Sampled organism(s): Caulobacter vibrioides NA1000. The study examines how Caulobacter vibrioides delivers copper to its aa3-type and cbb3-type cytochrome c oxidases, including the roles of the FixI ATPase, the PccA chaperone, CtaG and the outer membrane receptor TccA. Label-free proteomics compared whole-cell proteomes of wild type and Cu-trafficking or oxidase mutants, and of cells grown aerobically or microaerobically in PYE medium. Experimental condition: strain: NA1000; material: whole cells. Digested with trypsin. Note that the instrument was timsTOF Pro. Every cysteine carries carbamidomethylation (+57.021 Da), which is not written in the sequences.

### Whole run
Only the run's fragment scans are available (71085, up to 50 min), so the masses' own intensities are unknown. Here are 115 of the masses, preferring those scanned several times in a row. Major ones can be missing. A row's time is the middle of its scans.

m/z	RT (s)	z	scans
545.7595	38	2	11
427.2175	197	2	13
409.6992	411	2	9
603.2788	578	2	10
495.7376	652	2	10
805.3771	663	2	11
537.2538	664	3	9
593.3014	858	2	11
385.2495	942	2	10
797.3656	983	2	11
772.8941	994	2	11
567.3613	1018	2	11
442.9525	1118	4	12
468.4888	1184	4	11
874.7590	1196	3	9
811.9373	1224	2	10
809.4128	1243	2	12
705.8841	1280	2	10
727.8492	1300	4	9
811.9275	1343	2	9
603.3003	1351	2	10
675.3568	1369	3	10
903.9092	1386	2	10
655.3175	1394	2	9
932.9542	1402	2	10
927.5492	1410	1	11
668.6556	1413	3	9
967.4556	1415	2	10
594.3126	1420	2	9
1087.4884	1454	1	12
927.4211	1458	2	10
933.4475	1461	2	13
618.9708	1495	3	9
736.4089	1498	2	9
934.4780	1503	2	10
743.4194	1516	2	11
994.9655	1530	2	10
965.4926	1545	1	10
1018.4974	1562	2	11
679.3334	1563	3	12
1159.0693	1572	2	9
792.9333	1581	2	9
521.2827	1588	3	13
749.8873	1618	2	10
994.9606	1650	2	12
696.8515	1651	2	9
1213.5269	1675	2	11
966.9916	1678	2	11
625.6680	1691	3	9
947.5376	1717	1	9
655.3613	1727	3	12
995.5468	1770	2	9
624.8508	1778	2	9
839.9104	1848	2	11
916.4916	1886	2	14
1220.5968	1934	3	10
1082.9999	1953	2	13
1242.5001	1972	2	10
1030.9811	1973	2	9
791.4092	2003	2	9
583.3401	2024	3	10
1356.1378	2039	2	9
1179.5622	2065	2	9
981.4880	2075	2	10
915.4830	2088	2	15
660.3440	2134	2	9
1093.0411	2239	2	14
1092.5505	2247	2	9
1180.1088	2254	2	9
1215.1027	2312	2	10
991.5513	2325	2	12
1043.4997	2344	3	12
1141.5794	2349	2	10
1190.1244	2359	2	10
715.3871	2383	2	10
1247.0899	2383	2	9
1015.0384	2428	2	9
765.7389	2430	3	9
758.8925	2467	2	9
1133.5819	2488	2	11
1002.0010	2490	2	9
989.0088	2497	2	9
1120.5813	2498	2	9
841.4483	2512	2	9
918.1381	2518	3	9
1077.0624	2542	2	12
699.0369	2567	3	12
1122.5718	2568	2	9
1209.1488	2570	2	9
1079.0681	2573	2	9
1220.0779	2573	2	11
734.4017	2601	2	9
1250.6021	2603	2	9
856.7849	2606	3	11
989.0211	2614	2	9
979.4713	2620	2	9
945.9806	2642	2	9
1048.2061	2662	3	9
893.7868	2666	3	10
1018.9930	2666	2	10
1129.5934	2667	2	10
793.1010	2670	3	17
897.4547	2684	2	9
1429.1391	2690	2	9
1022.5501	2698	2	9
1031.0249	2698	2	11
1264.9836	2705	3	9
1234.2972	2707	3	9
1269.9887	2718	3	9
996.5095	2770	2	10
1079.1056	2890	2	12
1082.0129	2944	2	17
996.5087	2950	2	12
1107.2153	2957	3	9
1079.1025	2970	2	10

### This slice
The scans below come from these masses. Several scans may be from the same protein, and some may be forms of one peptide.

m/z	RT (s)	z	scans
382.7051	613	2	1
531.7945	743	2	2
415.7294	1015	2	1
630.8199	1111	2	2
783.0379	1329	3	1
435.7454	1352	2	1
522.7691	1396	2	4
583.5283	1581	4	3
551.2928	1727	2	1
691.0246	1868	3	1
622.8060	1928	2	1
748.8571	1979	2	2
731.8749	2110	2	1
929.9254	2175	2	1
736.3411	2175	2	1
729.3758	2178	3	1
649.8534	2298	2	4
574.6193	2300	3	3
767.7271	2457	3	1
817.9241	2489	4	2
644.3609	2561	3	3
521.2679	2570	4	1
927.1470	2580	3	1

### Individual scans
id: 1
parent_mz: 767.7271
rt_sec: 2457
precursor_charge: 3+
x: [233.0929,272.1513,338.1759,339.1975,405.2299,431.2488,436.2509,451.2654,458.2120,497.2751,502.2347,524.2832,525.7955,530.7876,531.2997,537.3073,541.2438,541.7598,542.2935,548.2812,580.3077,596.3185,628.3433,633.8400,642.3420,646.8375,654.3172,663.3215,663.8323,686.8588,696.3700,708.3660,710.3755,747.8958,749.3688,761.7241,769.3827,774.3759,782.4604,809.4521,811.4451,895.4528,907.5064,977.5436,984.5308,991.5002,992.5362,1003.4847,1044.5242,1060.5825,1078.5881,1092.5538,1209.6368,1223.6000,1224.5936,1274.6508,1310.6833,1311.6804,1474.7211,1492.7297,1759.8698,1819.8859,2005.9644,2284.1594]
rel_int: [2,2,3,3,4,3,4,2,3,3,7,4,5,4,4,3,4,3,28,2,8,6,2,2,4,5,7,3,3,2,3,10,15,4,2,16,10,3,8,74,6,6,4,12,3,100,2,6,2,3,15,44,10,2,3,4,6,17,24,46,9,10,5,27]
Peaks accounted for: {"y2": 338.1759, "y3": 451.2654, "y4": 580.3077, "y5": 708.3660, "y7": 991.5002, "y8": 1092.5538, "y9": 1223.6000, "y12": 1492.7297, "y15": 1759.8698, "b5": 542.2935, "b7": 710.3755, "b8": 809.4521, "b8++": 405.2299, "b10": 977.5436, "b11": 1078.5881, "b12": 1209.6368, "b13": 1310.6833, "y10-NH3++": 654.3172, "y12-H2O": 1474.7211, "b5-H2O": 524.2832, "b11-H2O": 1060.5825, "b11-H2O++": 530.7876, "b12-H2O++": 596.3185, "b13-H2O++": 646.8375, "p-H2O+++": 761.7241, "int PATMT": 502.2347, "int PAVPAT": 537.3073, "int PWQE": 541.2438, "y9 13C": 1224.5936}
Best hit: KQDGIPAVPATMTPWQEIYR
Estimated confidence: 99%

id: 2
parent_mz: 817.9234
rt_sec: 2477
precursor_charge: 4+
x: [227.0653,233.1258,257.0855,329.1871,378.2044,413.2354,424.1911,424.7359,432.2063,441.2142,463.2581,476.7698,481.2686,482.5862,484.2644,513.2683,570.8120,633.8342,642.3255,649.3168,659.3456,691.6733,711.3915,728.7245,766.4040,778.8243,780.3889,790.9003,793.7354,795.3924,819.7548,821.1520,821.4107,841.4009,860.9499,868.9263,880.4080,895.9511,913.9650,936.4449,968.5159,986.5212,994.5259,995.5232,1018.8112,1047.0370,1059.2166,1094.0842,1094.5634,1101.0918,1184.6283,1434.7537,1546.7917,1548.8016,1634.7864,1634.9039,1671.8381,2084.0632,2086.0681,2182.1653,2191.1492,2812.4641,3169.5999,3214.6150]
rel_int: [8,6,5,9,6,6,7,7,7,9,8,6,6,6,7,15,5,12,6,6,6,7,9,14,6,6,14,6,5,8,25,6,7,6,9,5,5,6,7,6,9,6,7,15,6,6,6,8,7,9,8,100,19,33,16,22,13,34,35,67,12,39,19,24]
Peaks accounted for: {"y7": 711.3915, "y8++": 424.7359, "y9++": 481.2686, "y12++": 633.8342, "y14": 1434.7537, "y15": 1548.8016, "y18++": 994.5259, "y26": 2812.4641, "y29": 3169.5999, "b11": 1184.6283, "b15++": 860.9499, "y15-NH3++": 766.4040, "b14-H2O++": 795.3924, "int PYY": 424.1911}
Best hit: VDLEGNVIDKTPYYINPAGFTIHSAVHAAR
Estimated confidence: 90%

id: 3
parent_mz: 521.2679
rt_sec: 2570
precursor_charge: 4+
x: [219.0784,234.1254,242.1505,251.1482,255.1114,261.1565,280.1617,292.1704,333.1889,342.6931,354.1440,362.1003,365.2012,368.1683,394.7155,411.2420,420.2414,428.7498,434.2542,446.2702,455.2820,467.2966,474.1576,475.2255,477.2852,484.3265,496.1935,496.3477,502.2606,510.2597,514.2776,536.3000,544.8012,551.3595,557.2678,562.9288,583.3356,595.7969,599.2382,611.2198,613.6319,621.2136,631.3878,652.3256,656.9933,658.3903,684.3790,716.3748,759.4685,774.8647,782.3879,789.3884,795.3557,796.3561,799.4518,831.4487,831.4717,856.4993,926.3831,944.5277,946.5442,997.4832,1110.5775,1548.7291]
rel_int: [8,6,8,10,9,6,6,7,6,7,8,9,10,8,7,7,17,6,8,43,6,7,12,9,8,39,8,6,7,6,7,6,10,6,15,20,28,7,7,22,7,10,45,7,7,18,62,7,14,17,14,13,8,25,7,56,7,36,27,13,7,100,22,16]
Peaks accounted for: {"y3": 333.1889, "y4": 446.2702, "y5": 583.3356, "y5++": 292.1704, "y6": 684.3790, "y6++": 342.6931, "y7": 831.4487, "y8": 944.5277, "y10++": 595.7969, "y13": 1548.7291, "y13++": 774.8647, "y17+++": 656.9933, "int DDM": 362.1003, "int HGWD": 496.1935}
Best hit: LVALHGWDDMIFTHISAR
Estimated confidence: 99%

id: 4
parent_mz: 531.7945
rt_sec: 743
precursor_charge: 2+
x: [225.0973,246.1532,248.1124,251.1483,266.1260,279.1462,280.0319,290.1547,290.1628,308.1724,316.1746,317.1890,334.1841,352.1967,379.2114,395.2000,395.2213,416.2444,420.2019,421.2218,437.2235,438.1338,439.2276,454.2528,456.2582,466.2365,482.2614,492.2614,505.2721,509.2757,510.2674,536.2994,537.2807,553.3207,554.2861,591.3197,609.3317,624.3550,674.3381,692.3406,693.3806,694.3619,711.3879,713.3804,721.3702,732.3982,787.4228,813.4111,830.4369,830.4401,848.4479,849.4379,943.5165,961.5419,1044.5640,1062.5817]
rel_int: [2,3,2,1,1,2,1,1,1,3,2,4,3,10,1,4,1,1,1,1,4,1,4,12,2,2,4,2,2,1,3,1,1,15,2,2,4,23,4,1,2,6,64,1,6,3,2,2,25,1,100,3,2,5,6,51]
Peaks accounted for: {"y2": 246.1532, "y3": 317.1890, "y4": 454.2528, "y5": 553.3207, "y6": 624.3550, "y7": 711.3879, "y8": 848.4479, "y9": 961.5419, "b3": 352.1967, "b4": 439.2276, "b5": 510.2674, "b6": 609.3317, "y4-NH3": 437.2235, "y5-NH3": 536.2994, "y7-H2O": 693.3806, "y7-NH3": 694.3619, "y8-H2O": 830.4369, "y9-H2O": 943.5165, "b3-H2O": 334.1841, "b4-H2O": 421.2218, "b5-H2O": 492.2614, "b6-H2O": 591.3197, "p": 1062.5817, "int HS": 225.0973, "int IH": 251.1483, "int AVH": 308.1724, "int HSAV": 395.2000}
Best hit: TIHSAVHAAR
Estimated confidence: 99%

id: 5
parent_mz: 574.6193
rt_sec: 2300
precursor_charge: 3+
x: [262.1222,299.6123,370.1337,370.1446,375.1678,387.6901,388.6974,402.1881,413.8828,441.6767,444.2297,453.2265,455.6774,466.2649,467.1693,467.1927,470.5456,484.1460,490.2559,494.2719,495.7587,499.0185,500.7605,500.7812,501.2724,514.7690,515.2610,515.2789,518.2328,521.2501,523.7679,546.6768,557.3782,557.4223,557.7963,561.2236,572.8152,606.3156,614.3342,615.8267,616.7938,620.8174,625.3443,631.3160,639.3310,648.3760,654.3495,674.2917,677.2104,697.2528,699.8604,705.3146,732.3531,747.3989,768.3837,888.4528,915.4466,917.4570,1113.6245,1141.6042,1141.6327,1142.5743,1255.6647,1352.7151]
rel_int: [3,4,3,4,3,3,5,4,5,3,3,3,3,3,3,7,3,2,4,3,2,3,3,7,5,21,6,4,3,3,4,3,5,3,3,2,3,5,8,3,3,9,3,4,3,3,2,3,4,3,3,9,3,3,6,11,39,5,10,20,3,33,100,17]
Peaks accounted for: {"y3": 370.1446, "y4": 467.1927, "b6": 631.3160, "b7": 768.3837, "b8": 915.4466, "b9++": 514.7690, "b10": 1141.6042, "b11": 1255.6647, "b12": 1352.7151, "a10": 1113.6245, "int NPY": 375.1678, "int PGPEH": 518.2328}
Best hit: IPGPEHHFLINPYGM
Estimated confidence: 99%

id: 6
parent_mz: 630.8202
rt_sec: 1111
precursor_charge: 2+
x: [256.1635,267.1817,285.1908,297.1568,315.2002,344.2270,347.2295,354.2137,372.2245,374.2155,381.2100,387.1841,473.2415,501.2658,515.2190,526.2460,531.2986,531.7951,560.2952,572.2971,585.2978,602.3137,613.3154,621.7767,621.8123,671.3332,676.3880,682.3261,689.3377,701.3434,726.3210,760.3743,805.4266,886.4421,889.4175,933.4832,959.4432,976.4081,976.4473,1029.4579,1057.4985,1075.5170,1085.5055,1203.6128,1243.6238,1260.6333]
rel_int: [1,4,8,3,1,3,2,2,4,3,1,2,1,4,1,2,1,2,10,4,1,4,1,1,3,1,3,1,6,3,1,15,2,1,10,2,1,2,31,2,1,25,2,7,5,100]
Peaks accounted for: {"y3": 374.2155, "y4": 560.2952, "y5": 689.3377, "y6": 760.3743, "y7": 889.4175, "y8": 976.4473, "y9": 1075.5170, "y10": 1203.6128, "y10++": 602.3137, "b3": 285.1908, "b4": 372.2245, "b5": 501.2658, "b7": 701.3434, "y5-H2O": 671.3332, "y9-H2O": 1057.4985, "b3-H2O": 267.1817, "b4-H2O": 354.2137, "a4": 344.2270, "p-H2O++": 621.8123, "p": 1260.6333, "int KVS": 315.2002}
Best hit: GKVSEAEWQAR
Estimated confidence: 99%
Probable co-eluting peptide: AQKQESIESLK (2+, m/z 630.84): y3 347.2295, b5 585.2978, y6 676.3880, y7 805.4266, y8 933.4832

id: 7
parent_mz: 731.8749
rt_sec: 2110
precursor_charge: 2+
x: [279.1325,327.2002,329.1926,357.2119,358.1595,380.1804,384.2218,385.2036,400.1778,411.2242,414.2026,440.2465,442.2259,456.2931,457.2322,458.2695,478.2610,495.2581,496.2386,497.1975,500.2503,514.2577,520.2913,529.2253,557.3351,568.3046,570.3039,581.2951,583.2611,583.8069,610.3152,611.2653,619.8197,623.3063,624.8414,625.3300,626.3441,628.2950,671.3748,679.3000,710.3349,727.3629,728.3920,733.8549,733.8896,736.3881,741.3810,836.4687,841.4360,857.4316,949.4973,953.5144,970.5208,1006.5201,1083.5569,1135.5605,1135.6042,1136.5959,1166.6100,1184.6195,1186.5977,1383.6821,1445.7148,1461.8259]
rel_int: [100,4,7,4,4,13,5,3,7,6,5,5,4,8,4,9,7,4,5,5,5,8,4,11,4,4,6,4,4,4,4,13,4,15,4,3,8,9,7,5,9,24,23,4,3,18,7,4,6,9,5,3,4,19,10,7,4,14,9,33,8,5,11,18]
Peaks accounted for: {"y2": 279.1325, "y3": 380.1804, "y5": 623.3063, "y6": 736.3881, "y8": 949.4973, "y9": 1006.5201, "y10": 1135.5605, "b4": 457.2322, "b5": 514.2577, "b6": 628.2950, "b7": 727.3629, "b10": 1083.5569, "b11": 1184.6195, "y9-NH3++": 495.2581, "b5-H2O": 496.2386, "b6-NH3": 611.2653, "b7-NH3": 710.3349, "b11-H2O": 1166.6100, "b11-H2O++": 583.8069, "int NVI": 327.2002, "int IDK": 357.2119, "int DLE": 358.1595, "int GNVI": 384.2218}
Best hit: VDLEGNVIDKTPY
Estimated confidence: 99%

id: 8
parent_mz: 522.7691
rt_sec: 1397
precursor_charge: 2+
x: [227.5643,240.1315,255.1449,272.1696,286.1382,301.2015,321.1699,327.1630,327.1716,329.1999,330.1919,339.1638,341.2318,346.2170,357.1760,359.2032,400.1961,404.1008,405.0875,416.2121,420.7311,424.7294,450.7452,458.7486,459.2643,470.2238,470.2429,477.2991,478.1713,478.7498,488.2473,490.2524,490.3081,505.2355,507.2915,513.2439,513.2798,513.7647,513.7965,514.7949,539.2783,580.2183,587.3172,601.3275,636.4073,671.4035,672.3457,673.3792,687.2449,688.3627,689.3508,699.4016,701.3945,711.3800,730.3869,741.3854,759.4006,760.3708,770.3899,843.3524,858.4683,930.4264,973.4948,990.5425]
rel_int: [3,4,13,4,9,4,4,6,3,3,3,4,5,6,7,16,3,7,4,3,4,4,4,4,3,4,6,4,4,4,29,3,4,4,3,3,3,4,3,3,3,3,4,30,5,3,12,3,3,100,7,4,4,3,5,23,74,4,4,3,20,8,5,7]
Peaks accounted for: no ion series assigned
Best hit: unidentified

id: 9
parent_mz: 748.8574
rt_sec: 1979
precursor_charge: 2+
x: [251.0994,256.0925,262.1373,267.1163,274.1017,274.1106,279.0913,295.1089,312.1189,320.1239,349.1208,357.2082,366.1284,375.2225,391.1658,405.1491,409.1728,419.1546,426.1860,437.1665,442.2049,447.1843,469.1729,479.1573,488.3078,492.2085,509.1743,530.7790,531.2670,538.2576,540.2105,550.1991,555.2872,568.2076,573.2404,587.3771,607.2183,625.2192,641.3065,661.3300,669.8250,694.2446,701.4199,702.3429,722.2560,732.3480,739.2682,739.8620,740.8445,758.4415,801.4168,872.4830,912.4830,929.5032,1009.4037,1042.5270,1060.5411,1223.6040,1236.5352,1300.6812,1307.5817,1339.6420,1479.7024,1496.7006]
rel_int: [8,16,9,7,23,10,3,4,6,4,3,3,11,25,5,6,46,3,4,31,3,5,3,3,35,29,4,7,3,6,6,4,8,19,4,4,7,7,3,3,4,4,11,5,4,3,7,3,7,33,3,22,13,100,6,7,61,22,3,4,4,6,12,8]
Peaks accounted for: {"y2": 262.1373, "y3": 375.2225, "y4": 488.3078, "y5": 587.3771, "y6": 701.4199, "y7": 758.4415, "y8": 872.4830, "y9": 929.5032, "y10": 1060.5411, "y10++": 530.7790, "y11": 1223.6040, "y12++": 669.8250, "b3": 274.1017, "b4": 437.1665, "b5": 568.2076, "b6": 625.2192, "b7": 739.2682, "b10": 1009.4037, "y3-H2O": 357.2082, "y9-NH3": 912.4830, "y10-H2O": 1042.5270, "b3-H2O": 256.0925, "b4-H2O": 419.1546, "b5-H2O": 550.1991, "b6-H2O": 607.2183, "b7-NH3": 722.2560, "a4": 409.1728, "a5": 540.2105, "p-H2O++": 739.8620, "p": 1496.7006, "int YM-CO": 267.1163, "int YM": 295.1089, "int SDY": 366.1284}
Best hit: ASDYMGNGNVLLDK
Estimated confidence: 99%

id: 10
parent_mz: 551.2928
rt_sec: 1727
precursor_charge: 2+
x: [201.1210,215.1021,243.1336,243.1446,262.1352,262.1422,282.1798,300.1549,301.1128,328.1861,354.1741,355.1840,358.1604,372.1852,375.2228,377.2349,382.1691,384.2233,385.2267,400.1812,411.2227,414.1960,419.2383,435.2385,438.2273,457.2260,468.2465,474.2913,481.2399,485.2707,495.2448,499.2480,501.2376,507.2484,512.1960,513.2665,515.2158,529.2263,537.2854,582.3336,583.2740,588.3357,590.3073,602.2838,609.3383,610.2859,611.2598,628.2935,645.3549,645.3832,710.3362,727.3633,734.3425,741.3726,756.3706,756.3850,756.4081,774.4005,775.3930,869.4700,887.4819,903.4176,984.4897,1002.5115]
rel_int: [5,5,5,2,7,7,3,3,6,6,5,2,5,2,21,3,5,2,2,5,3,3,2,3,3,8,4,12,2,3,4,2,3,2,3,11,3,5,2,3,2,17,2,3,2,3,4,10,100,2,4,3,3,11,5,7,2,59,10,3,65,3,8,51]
Against scan 7, the neutral mass is about 361.16 Da lighter. Shared peaks include that scan's b4, b6 and b7. Shifted by that mass: scan 7's y5 to 262.1422 (y2 here), y6 to 375.2228 (y3 here), y8 to 588.3357 (y5 here), y9 to 645.3549 (y6 here), y10 to 774.4005 (y7 here).
Peaks accounted for: {"y2": 262.1422, "y3": 375.2228, "y4": 474.2913, "y5": 588.3357, "y6": 645.3549, "y7": 774.4005, "y8": 887.4819, "y9": 1002.5115, "b2": 215.1021, "b3": 328.1861, "b4": 457.2260, "b6": 628.2935, "b7": 727.3633, "y7-H2O": 756.3850, "y8-H2O": 869.4700, "y8-H2O++": 435.2385, "y9-H2O": 984.4897, "b6-H2O": 610.2859, "b7-NH3": 710.3362, "int LE": 243.1336, "int LEG": 300.1549, "int EGN": 301.1128, "int DLE": 358.1604, "int GNVI": 384.2233, "int EGNV": 400.1812, "int LEGN": 414.1960}
Best hit: VDLEGNVIDK
Estimated confidence: 99%

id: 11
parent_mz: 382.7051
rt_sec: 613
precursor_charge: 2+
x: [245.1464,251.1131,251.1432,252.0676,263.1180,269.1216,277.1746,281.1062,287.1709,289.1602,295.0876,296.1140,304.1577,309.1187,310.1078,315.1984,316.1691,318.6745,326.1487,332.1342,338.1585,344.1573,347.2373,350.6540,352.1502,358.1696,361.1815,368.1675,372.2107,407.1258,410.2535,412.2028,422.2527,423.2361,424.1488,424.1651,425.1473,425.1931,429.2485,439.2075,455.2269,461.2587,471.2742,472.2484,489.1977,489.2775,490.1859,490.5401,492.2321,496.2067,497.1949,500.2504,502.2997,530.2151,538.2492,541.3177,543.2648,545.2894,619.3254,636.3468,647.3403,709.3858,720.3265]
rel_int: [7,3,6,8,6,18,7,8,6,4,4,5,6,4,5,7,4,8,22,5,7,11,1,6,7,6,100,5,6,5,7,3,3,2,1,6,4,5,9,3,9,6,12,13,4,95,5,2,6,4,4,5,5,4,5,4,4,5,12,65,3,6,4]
Peaks accounted for: {"y2": 304.1577, "y3": 361.1815, "y4": 489.2775, "y4++": 245.1464, "y5": 636.3468, "y5++": 318.6745, "b5": 461.2587, "y3-NH3": 344.1573, "y4-H2O": 471.2742, "y4-NH3": 472.2484, "y5-NH3": 619.3254}
Best hit: GAFKGER
Estimated confidence: 98%

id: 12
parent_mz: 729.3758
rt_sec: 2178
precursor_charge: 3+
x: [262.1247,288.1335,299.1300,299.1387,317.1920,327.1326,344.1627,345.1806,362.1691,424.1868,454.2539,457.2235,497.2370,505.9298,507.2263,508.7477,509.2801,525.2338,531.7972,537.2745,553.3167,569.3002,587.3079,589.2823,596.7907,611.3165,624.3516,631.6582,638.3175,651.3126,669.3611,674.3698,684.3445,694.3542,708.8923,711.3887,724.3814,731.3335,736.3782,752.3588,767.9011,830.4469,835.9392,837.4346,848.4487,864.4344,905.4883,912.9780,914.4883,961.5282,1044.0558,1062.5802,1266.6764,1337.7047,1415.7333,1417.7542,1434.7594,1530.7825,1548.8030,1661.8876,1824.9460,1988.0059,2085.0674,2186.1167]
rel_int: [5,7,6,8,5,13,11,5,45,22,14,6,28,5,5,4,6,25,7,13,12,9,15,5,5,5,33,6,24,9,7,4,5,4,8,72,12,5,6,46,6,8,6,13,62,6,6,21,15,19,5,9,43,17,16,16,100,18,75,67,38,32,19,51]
Relative to scan 2, this peptide measures about 1082.56 Da lighter. Recurring here: that scan's y7, y14 and y15.
Peaks accounted for: {"y3": 317.1920, "y4": 454.2539, "y5": 553.3167, "y6": 624.3516, "y7": 711.3887, "y8": 848.4487, "y9": 961.5282, "y10": 1062.5802, "y10++": 531.7972, "y12": 1266.6764, "y13": 1337.7047, "y13++": 669.3611, "y14": 1434.7594, "y15": 1548.8030, "y16": 1661.8876, "y17": 1824.9460, "y17++": 912.9780, "y18": 1988.0059, "y19": 2085.0674, "b3": 362.1691, "b4": 525.2338, "b5": 638.3175, "b6": 752.3588, "y7-NH3": 694.3542, "y15-H2O": 1530.7825, "b3-H2O": 344.1627, "b4-H2O": 507.2263, "a4": 497.2370, "p": 2186.1167, "int YY-CO": 299.1387, "int YY": 327.1326, "int PYY": 424.1868, "int PYYIN": 651.3126}
Best hit: TPYYINPAGFTIHSAVHAAR
Estimated confidence: 99%

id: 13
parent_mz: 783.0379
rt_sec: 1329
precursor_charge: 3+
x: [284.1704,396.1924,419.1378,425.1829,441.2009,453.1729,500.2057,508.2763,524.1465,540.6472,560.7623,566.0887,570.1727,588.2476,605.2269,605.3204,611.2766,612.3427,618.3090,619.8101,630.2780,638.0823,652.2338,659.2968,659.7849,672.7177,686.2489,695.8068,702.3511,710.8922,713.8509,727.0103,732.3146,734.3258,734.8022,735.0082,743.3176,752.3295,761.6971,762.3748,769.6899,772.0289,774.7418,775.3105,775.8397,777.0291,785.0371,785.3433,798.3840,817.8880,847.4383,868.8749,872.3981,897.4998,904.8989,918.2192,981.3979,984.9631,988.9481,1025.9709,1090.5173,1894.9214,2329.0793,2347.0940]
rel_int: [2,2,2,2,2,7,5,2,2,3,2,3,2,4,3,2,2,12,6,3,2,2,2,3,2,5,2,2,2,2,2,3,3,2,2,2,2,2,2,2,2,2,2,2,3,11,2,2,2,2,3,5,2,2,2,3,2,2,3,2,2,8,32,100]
Peaks accounted for: {"y2": 284.1704, "y6": 612.3427, "y12++": 618.3090, "y17": 1894.9214, "b4": 453.1729, "b8++": 500.2057, "b8-H2O": 981.3979, "b11-H2O++": 659.7849, "p-CH4SO+++": 761.6971, "p-H2O+++": 777.0291, "p": 2347.0940}
Best hit: EDAHYVM(+15.99)HLHSDQGVAVSAHK
Estimated confidence: 90%

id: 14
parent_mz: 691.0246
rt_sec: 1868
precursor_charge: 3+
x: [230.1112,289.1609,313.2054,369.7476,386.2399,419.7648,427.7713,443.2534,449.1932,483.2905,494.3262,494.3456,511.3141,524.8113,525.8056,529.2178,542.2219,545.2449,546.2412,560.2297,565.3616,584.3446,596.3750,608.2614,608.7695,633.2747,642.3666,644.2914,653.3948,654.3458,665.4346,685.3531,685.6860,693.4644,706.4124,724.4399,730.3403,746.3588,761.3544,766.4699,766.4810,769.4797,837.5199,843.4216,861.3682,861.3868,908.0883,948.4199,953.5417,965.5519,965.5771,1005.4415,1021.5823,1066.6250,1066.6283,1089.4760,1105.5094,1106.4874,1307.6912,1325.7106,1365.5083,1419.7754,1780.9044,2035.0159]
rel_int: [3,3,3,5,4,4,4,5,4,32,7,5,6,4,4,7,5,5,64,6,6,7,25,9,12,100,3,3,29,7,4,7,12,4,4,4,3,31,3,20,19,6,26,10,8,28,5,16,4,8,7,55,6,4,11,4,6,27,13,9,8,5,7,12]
Peaks accounted for: {"y2": 289.1609, "y3": 449.1932, "y4": 546.2412, "y5": 633.2747, "y6": 746.3588, "y7": 861.3868, "y8": 948.4199, "y9": 1005.4415, "y10": 1106.4874, "b5": 483.2905, "b6": 596.3750, "b7": 653.3948, "b8": 766.4810, "b9": 837.5199, "b10": 965.5771, "b11": 1066.6250, "b14": 1325.7106, "y4-NH3": 529.2178, "y11-H2O++": 608.7695, "y12-H2O++": 644.2914, "y17-H2O": 1780.9044, "b11-H2O++": 524.8113, "b14-H2O": 1307.6912, "b14-H2O++": 654.3458, "p-NH3+++": 685.3531, "int QT": 230.1112, "p-NH3+++ 13C": 685.6860}
Best hit: SGKPIIGIAQTGSDISPCNR
Estimated confidence: 50%
Could also be: SGKPIIGIAQTGSDLSPCNR 50%
These differ only by I and L, which have the same mass.

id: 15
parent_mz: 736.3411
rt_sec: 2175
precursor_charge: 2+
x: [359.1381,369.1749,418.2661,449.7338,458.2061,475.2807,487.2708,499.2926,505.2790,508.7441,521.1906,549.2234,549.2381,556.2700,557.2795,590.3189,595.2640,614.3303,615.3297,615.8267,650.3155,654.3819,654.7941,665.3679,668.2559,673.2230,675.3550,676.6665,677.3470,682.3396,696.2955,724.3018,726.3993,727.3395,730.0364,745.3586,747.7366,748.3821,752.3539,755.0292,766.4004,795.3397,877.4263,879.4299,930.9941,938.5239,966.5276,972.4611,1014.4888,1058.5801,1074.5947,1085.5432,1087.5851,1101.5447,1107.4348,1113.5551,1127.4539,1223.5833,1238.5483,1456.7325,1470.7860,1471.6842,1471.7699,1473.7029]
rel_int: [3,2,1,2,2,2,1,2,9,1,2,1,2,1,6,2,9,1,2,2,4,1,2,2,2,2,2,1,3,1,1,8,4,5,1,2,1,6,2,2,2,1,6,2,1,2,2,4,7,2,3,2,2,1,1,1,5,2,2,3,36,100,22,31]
Peaks accounted for: {"y4": 418.2661, "y5": 475.2807, "y6": 590.3189, "y7": 677.3470, "y8": 748.3821, "y9": 877.4263, "y10": 1014.4888, "y11": 1113.5551, "y11++": 557.2795, "y12++": 650.3155, "b3": 359.1381, "b4": 458.2061, "b5": 595.2640, "b6": 724.3018, "b7": 795.3397, "b12": 1238.5483, "b11-H2O": 1107.4348, "p-H2O++": 727.3395, "p": 1471.6842}
Best hit: GDWVHEASDGAISK
Estimated confidence: 99%

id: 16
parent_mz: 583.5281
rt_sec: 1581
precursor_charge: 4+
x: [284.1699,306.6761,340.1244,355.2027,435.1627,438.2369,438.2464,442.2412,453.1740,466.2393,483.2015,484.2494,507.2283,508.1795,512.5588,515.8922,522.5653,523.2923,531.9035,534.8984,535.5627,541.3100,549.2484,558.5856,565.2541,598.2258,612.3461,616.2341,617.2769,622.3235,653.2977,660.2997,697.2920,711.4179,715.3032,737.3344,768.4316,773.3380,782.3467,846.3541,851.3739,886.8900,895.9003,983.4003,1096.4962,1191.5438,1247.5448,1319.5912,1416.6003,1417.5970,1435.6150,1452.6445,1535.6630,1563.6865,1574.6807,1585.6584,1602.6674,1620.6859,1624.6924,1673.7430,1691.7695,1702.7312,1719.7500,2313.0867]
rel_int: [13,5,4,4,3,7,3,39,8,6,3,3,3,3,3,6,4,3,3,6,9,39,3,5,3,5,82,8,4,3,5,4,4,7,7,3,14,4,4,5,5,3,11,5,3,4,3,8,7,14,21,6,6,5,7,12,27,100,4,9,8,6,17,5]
Compared with scan 13, the neutral mass is about 16.01 Da lighter. Recurring here: that scan's b4, y2 and y6.
Peaks accounted for: {"y2": 284.1699, "y3": 355.2027, "y4": 442.2412, "y5": 541.3100, "y6": 612.3461, "y6++": 306.6761, "y7": 711.4179, "y8": 768.4316, "b4": 453.1740, "b5": 616.2341, "b6": 715.3032, "b7": 846.3541, "b8": 983.4003, "b9": 1096.4962, "b10++": 617.2769, "b12": 1435.6150, "b13": 1563.6865, "b13++": 782.3467, "b14": 1620.6859, "b15": 1719.7500, "b16++": 895.9003, "y5-H2O": 523.2923, "b4-H2O": 435.1627, "b5-H2O": 598.2258, "b6-H2O": 697.2920, "b8-H2O++": 483.2015, "b12-H2O": 1417.5970, "b13-H2O++": 773.3380, "b14-H2O": 1602.6674, "b15-NH3": 1702.7312, "b15-H2O++": 851.3739, "b16-H2O++": 886.8900, "a13": 1535.6630, "a15": 1691.7695, "int HSD": 340.1244}
Best hit: EDAHYVMHLHSDQGVAVSAHK
Estimated confidence: 99%

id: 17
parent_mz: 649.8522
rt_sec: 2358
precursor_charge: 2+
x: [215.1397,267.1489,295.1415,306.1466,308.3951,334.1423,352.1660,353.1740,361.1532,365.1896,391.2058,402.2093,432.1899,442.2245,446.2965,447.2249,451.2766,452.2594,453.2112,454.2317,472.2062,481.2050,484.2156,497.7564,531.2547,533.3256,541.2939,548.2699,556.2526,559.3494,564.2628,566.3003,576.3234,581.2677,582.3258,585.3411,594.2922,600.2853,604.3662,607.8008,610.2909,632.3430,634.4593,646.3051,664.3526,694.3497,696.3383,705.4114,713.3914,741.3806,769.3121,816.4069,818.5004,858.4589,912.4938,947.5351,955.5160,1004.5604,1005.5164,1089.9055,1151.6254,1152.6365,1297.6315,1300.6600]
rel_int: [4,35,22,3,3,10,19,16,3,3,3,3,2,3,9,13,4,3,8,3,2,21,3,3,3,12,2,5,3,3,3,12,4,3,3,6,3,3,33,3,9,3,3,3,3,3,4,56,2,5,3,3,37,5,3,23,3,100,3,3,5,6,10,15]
Peaks accounted for: {"y4": 446.2965, "y5": 533.3256, "y6": 604.3662, "y7": 705.4114, "y8": 818.5004, "y9": 947.5351, "y10": 1004.5604, "y11": 1151.6254, "y11++": 576.3234, "b2": 295.1415, "b3": 352.1660, "b4": 481.2050, "b5": 594.2922, "a2": 267.1489, "a4": 453.2112, "a5": 566.3003, "int IT": 215.1397, "int FGEI": 447.2249, "y11 13C": 1152.6365}
Best hit: FFGEITASSLVK
Estimated confidence: 99%

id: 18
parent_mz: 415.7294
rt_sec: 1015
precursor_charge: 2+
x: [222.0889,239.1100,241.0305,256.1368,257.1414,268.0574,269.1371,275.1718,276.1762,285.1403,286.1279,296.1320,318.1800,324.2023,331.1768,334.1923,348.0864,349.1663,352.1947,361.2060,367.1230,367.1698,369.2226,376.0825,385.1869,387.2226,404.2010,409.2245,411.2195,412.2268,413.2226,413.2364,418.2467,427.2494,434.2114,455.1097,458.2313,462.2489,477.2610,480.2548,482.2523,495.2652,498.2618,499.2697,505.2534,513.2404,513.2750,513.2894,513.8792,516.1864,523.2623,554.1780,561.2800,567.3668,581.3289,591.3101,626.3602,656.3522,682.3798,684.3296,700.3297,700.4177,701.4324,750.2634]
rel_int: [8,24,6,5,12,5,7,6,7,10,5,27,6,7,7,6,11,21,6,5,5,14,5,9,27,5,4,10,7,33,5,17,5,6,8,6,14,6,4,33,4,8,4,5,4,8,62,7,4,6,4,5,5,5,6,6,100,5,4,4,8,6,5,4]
Peaks accounted for: {"y3": 275.1718, "y4": 412.2268, "y5": 513.2750, "y5++": 257.1414, "y6": 626.3602, "y7++": 387.2226, "b3": 318.1800, "y5-H2O": 495.2652, "int THG": 296.1320, "int LTH": 352.1947, "int THGA": 367.1698}
Best hit: GFLTHGAK
Estimated confidence: 98%

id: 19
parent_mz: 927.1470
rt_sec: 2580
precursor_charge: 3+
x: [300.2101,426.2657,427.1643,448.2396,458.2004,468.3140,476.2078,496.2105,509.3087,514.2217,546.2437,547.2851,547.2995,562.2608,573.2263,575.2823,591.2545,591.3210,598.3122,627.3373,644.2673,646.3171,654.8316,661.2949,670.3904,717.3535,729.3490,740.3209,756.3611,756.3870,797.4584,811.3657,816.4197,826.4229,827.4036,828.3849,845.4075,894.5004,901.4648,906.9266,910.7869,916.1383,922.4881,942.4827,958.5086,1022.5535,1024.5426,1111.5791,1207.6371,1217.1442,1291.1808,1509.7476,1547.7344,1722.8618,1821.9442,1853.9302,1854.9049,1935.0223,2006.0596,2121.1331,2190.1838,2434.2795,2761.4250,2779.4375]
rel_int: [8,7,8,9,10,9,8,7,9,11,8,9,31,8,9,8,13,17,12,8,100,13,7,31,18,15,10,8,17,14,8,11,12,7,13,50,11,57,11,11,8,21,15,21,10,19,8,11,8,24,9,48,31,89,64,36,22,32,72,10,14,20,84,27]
Peaks accounted for: {"y4": 448.2396, "y5": 547.2995, "y7": 797.4584, "y8": 894.5004, "y9": 1022.5535, "y11": 1207.6371, "y15": 1509.7476, "y17++": 826.4229, "y18": 1722.8618, "y19": 1821.9442, "y20": 1935.0223, "y21": 2006.0596, "y23": 2190.1838, "y25++": 1217.1442, "b4": 476.2078, "b6": 661.2949, "b8": 845.4075, "b9": 958.5086, "b4-H2O": 458.2004, "b5-NH3": 573.2263, "b6-NH3": 644.2673, "b7-H2O": 756.3611, "b8-H2O": 827.4036, "b8-NH3": 828.3849, "b11-NH3": 1111.5791, "p": 2779.4375}
Best hit: QAFENAIALVAAAGGSTNAQPHIVAMAR
Estimated confidence: 99%

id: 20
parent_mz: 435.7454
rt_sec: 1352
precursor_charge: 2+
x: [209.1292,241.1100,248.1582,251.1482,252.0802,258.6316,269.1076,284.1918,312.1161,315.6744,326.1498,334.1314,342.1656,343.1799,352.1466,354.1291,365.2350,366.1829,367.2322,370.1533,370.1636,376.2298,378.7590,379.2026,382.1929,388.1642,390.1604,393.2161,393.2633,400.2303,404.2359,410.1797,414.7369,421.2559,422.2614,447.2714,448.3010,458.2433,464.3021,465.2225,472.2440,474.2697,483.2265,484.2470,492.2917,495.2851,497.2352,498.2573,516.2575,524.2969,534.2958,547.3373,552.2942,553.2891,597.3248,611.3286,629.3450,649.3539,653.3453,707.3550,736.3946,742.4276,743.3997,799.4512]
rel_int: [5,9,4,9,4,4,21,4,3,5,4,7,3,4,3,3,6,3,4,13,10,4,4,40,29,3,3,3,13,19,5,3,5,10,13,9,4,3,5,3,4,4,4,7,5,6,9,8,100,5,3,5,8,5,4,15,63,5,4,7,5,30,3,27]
Peaks accounted for: {"y2": 248.1582, "y3": 379.2026, "y4": 516.2575, "y4++": 258.6316, "y5": 629.3450, "y6": 742.4276, "y7": 799.4512, "y7++": 400.2303, "b5": 492.2917, "y4-H2O": 498.2573, "y5-H2O": 611.3286, "int HM-CO": 241.1100, "int LH": 251.1482, "int HM": 269.1076, "int HMT-H2O": 352.1466, "int HMT": 370.1533, "int LHM": 382.1929, "int GLLH": 421.2559}
Best hit: AGLLHMTK
Estimated confidence: 99%

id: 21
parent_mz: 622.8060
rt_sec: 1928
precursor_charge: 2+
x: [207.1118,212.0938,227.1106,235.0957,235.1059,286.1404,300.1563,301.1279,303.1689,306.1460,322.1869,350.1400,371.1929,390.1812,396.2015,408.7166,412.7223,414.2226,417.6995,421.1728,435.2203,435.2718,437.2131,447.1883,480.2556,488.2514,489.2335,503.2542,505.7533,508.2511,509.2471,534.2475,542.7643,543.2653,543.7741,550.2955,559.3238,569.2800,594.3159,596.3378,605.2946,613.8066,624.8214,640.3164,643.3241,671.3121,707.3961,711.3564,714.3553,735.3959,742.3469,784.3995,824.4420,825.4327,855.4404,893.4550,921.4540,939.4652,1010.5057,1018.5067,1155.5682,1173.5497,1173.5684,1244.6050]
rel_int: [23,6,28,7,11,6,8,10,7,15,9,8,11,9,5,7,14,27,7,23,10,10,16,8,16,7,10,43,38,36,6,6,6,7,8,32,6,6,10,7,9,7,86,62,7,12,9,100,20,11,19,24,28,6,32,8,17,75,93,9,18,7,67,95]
Peaks accounted for: {"y9": 939.4652, "y10": 1010.5057, "y10++": 505.7533, "y11": 1173.5684, "b2": 235.1059, "b3": 306.1460, "y9-H2O": 921.4540, "y11-H2O": 1155.5682, "a2": 207.1118, "p-H2O++": 613.8066, "p": 1244.6050, "int YAEG": 421.1728}
Best hit: AYAEGM(+15.99)LAGFAK
Estimated confidence: 65%
Could also be: AYAEGLM(+15.99)AGFAK 20%; none of these 15%
These differ by one swap of neighbours.

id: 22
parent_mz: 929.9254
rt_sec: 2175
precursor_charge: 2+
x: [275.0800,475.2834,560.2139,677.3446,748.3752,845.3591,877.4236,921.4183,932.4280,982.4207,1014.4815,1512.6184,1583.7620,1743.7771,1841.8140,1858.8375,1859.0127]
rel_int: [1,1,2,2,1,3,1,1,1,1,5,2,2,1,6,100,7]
Against scan 15, the neutral mass is about 387.17 Da heavier. The peaks in common include scan 15's y5, y7, y8, y9 and y10. Moved by the same mass: scan 15's b4 to 845.3591 (b7 here), b5 to 982.4207 (b8 here).
Peaks accounted for: {"y5": 475.2834, "y7": 677.3446, "y8": 748.3752, "y9": 877.4236, "y10": 1014.4815, "b2": 275.0800, "b5": 560.2139, "b7": 845.3591, "b8": 982.4207, "b14": 1512.6184, "p-NH3++": 921.4183, "p": 1858.8375}
Best hit: NCLGDWVHEASDGAISK
Estimated confidence: 90%

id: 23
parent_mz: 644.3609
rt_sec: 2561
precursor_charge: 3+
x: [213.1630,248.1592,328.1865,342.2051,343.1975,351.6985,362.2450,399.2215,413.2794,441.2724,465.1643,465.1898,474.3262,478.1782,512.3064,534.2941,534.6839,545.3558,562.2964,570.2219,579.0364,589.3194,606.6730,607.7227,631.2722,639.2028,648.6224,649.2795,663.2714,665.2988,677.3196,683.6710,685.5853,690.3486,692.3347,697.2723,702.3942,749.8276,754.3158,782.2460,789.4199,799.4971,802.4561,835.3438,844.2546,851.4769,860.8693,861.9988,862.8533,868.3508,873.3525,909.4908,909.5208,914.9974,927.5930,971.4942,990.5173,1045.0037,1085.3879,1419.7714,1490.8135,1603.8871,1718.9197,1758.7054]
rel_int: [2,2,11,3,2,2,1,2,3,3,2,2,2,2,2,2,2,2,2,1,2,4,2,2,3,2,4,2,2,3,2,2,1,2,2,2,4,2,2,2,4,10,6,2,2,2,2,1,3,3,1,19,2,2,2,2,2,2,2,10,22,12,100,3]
Peaks accounted for: {"y2": 248.1592, "y4": 474.3262, "y7": 799.4971, "y8": 927.5930, "y12": 1419.7714, "y13": 1490.8135, "y14": 1603.8871, "y14++": 802.4561, "y15": 1718.9197, "y16++": 909.4908, "b2": 213.1630, "b3": 328.1865, "b4": 441.2724, "b5": 512.3064, "int LDI": 342.2051, "int DVK": 343.1975, "int VDLA": 399.2215, "int AYDD": 465.1643}
Best hit: IVDLAYDDVKPLDILTK
Estimated confidence: 99%

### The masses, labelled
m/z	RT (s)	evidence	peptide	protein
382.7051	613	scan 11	GAFKGER	D-cysteine desulfhydrase (A0A0H3CB47)
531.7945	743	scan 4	TIHSAVHAAR	CC_1201
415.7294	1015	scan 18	GFLTHGAK	D-xylose 1-dehydrogenase (A0A0H3C8G0)
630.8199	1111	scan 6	GKVSEAEWQAR	CC_1201
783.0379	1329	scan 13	EDAHYVM(+15.99)HLHSDQGVAVSAHK	CC_1201
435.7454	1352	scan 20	AGLLHMTK	D-xylose 1-dehydrogenase (A0A0H3C8G0)
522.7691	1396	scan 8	not assigned	-
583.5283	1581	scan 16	EDAHYVMHLHSDQGVAVSAHK	CC_1201
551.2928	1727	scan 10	VDLEGNVIDK	CC_1201
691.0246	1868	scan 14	SGKPIIGIAQTGSDISPCNR (I or L uncertain)	xylD
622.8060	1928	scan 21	AYAEGM(+15.99)LAGFAK (uncertain)	Protein ydhR (A0A0H3C7Q3), if the peptide is right
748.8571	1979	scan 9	ASDYMGNGNVLLDK	D-cysteine desulfhydrase (A0A0H3CB47)
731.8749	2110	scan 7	VDLEGNVIDKTPY	CC_1201
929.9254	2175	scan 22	NCLGDWVHEASDGAISK	SMc04008-like domain-containing protein (A0A0H3C8A5)
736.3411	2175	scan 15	GDWVHEASDGAISK	SMc04008-like domain-containing protein (A0A0H3C8A5)
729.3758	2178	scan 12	TPYYINPAGFTIHSAVHAAR	CC_1201
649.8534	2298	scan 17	FFGEITASSLVK	CC_1201
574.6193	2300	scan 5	IPGPEHHFLINPYGM	CC_1201
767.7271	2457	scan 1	KQDGIPAVPATMTPWQEIYR	xylD
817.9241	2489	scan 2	VDLEGNVIDKTPYYINPAGFTIHSAVHAAR	CC_1201
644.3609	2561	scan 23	IVDLAYDDVKPLDILTK	xylD
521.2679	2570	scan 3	LVALHGWDDMIFTHISAR	CC_1201
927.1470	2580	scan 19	QAFENAIALVAAAGGSTNAQPHIVAMAR	xylD

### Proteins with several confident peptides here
- Scans 1, 14, 19 and 23: 4 peptides of D-xylonate dehydratase (xylD, Q9A9Z2). These scans cover residues 47-66, 249-293 and 546-565 of its 595 residues.
- Scans 2, 3, 4, 5, 6, 7, 10, 12, 13, 16 and 17: 10 peptides of Putative aldolase class 2 protein CC_1201 (CC_1201, Q9A8Z4). These scans cover residues 13-23 and 32-127 of its 257 residues.
- Scans 9 and 11: 2 peptides of D-cysteine desulfhydrase (CCNA_02112, A0A0H3CB47). These scans cover residues 104-117 and 303-309 of its 333 residues.
- Scans 15 and 22: 2 peptides of SMc04008-like domain-containing protein (CCNA_01566, A0A0H3C8A5). These scans cover residues 41-57 of its 103 residues.
- Scans 18 and 20: 2 peptides of D-xylose 1-dehydrogenase (CCNA_01642, A0A0H3C8G0). These scans cover residues 28-35 and 167-174 of its 255 residues.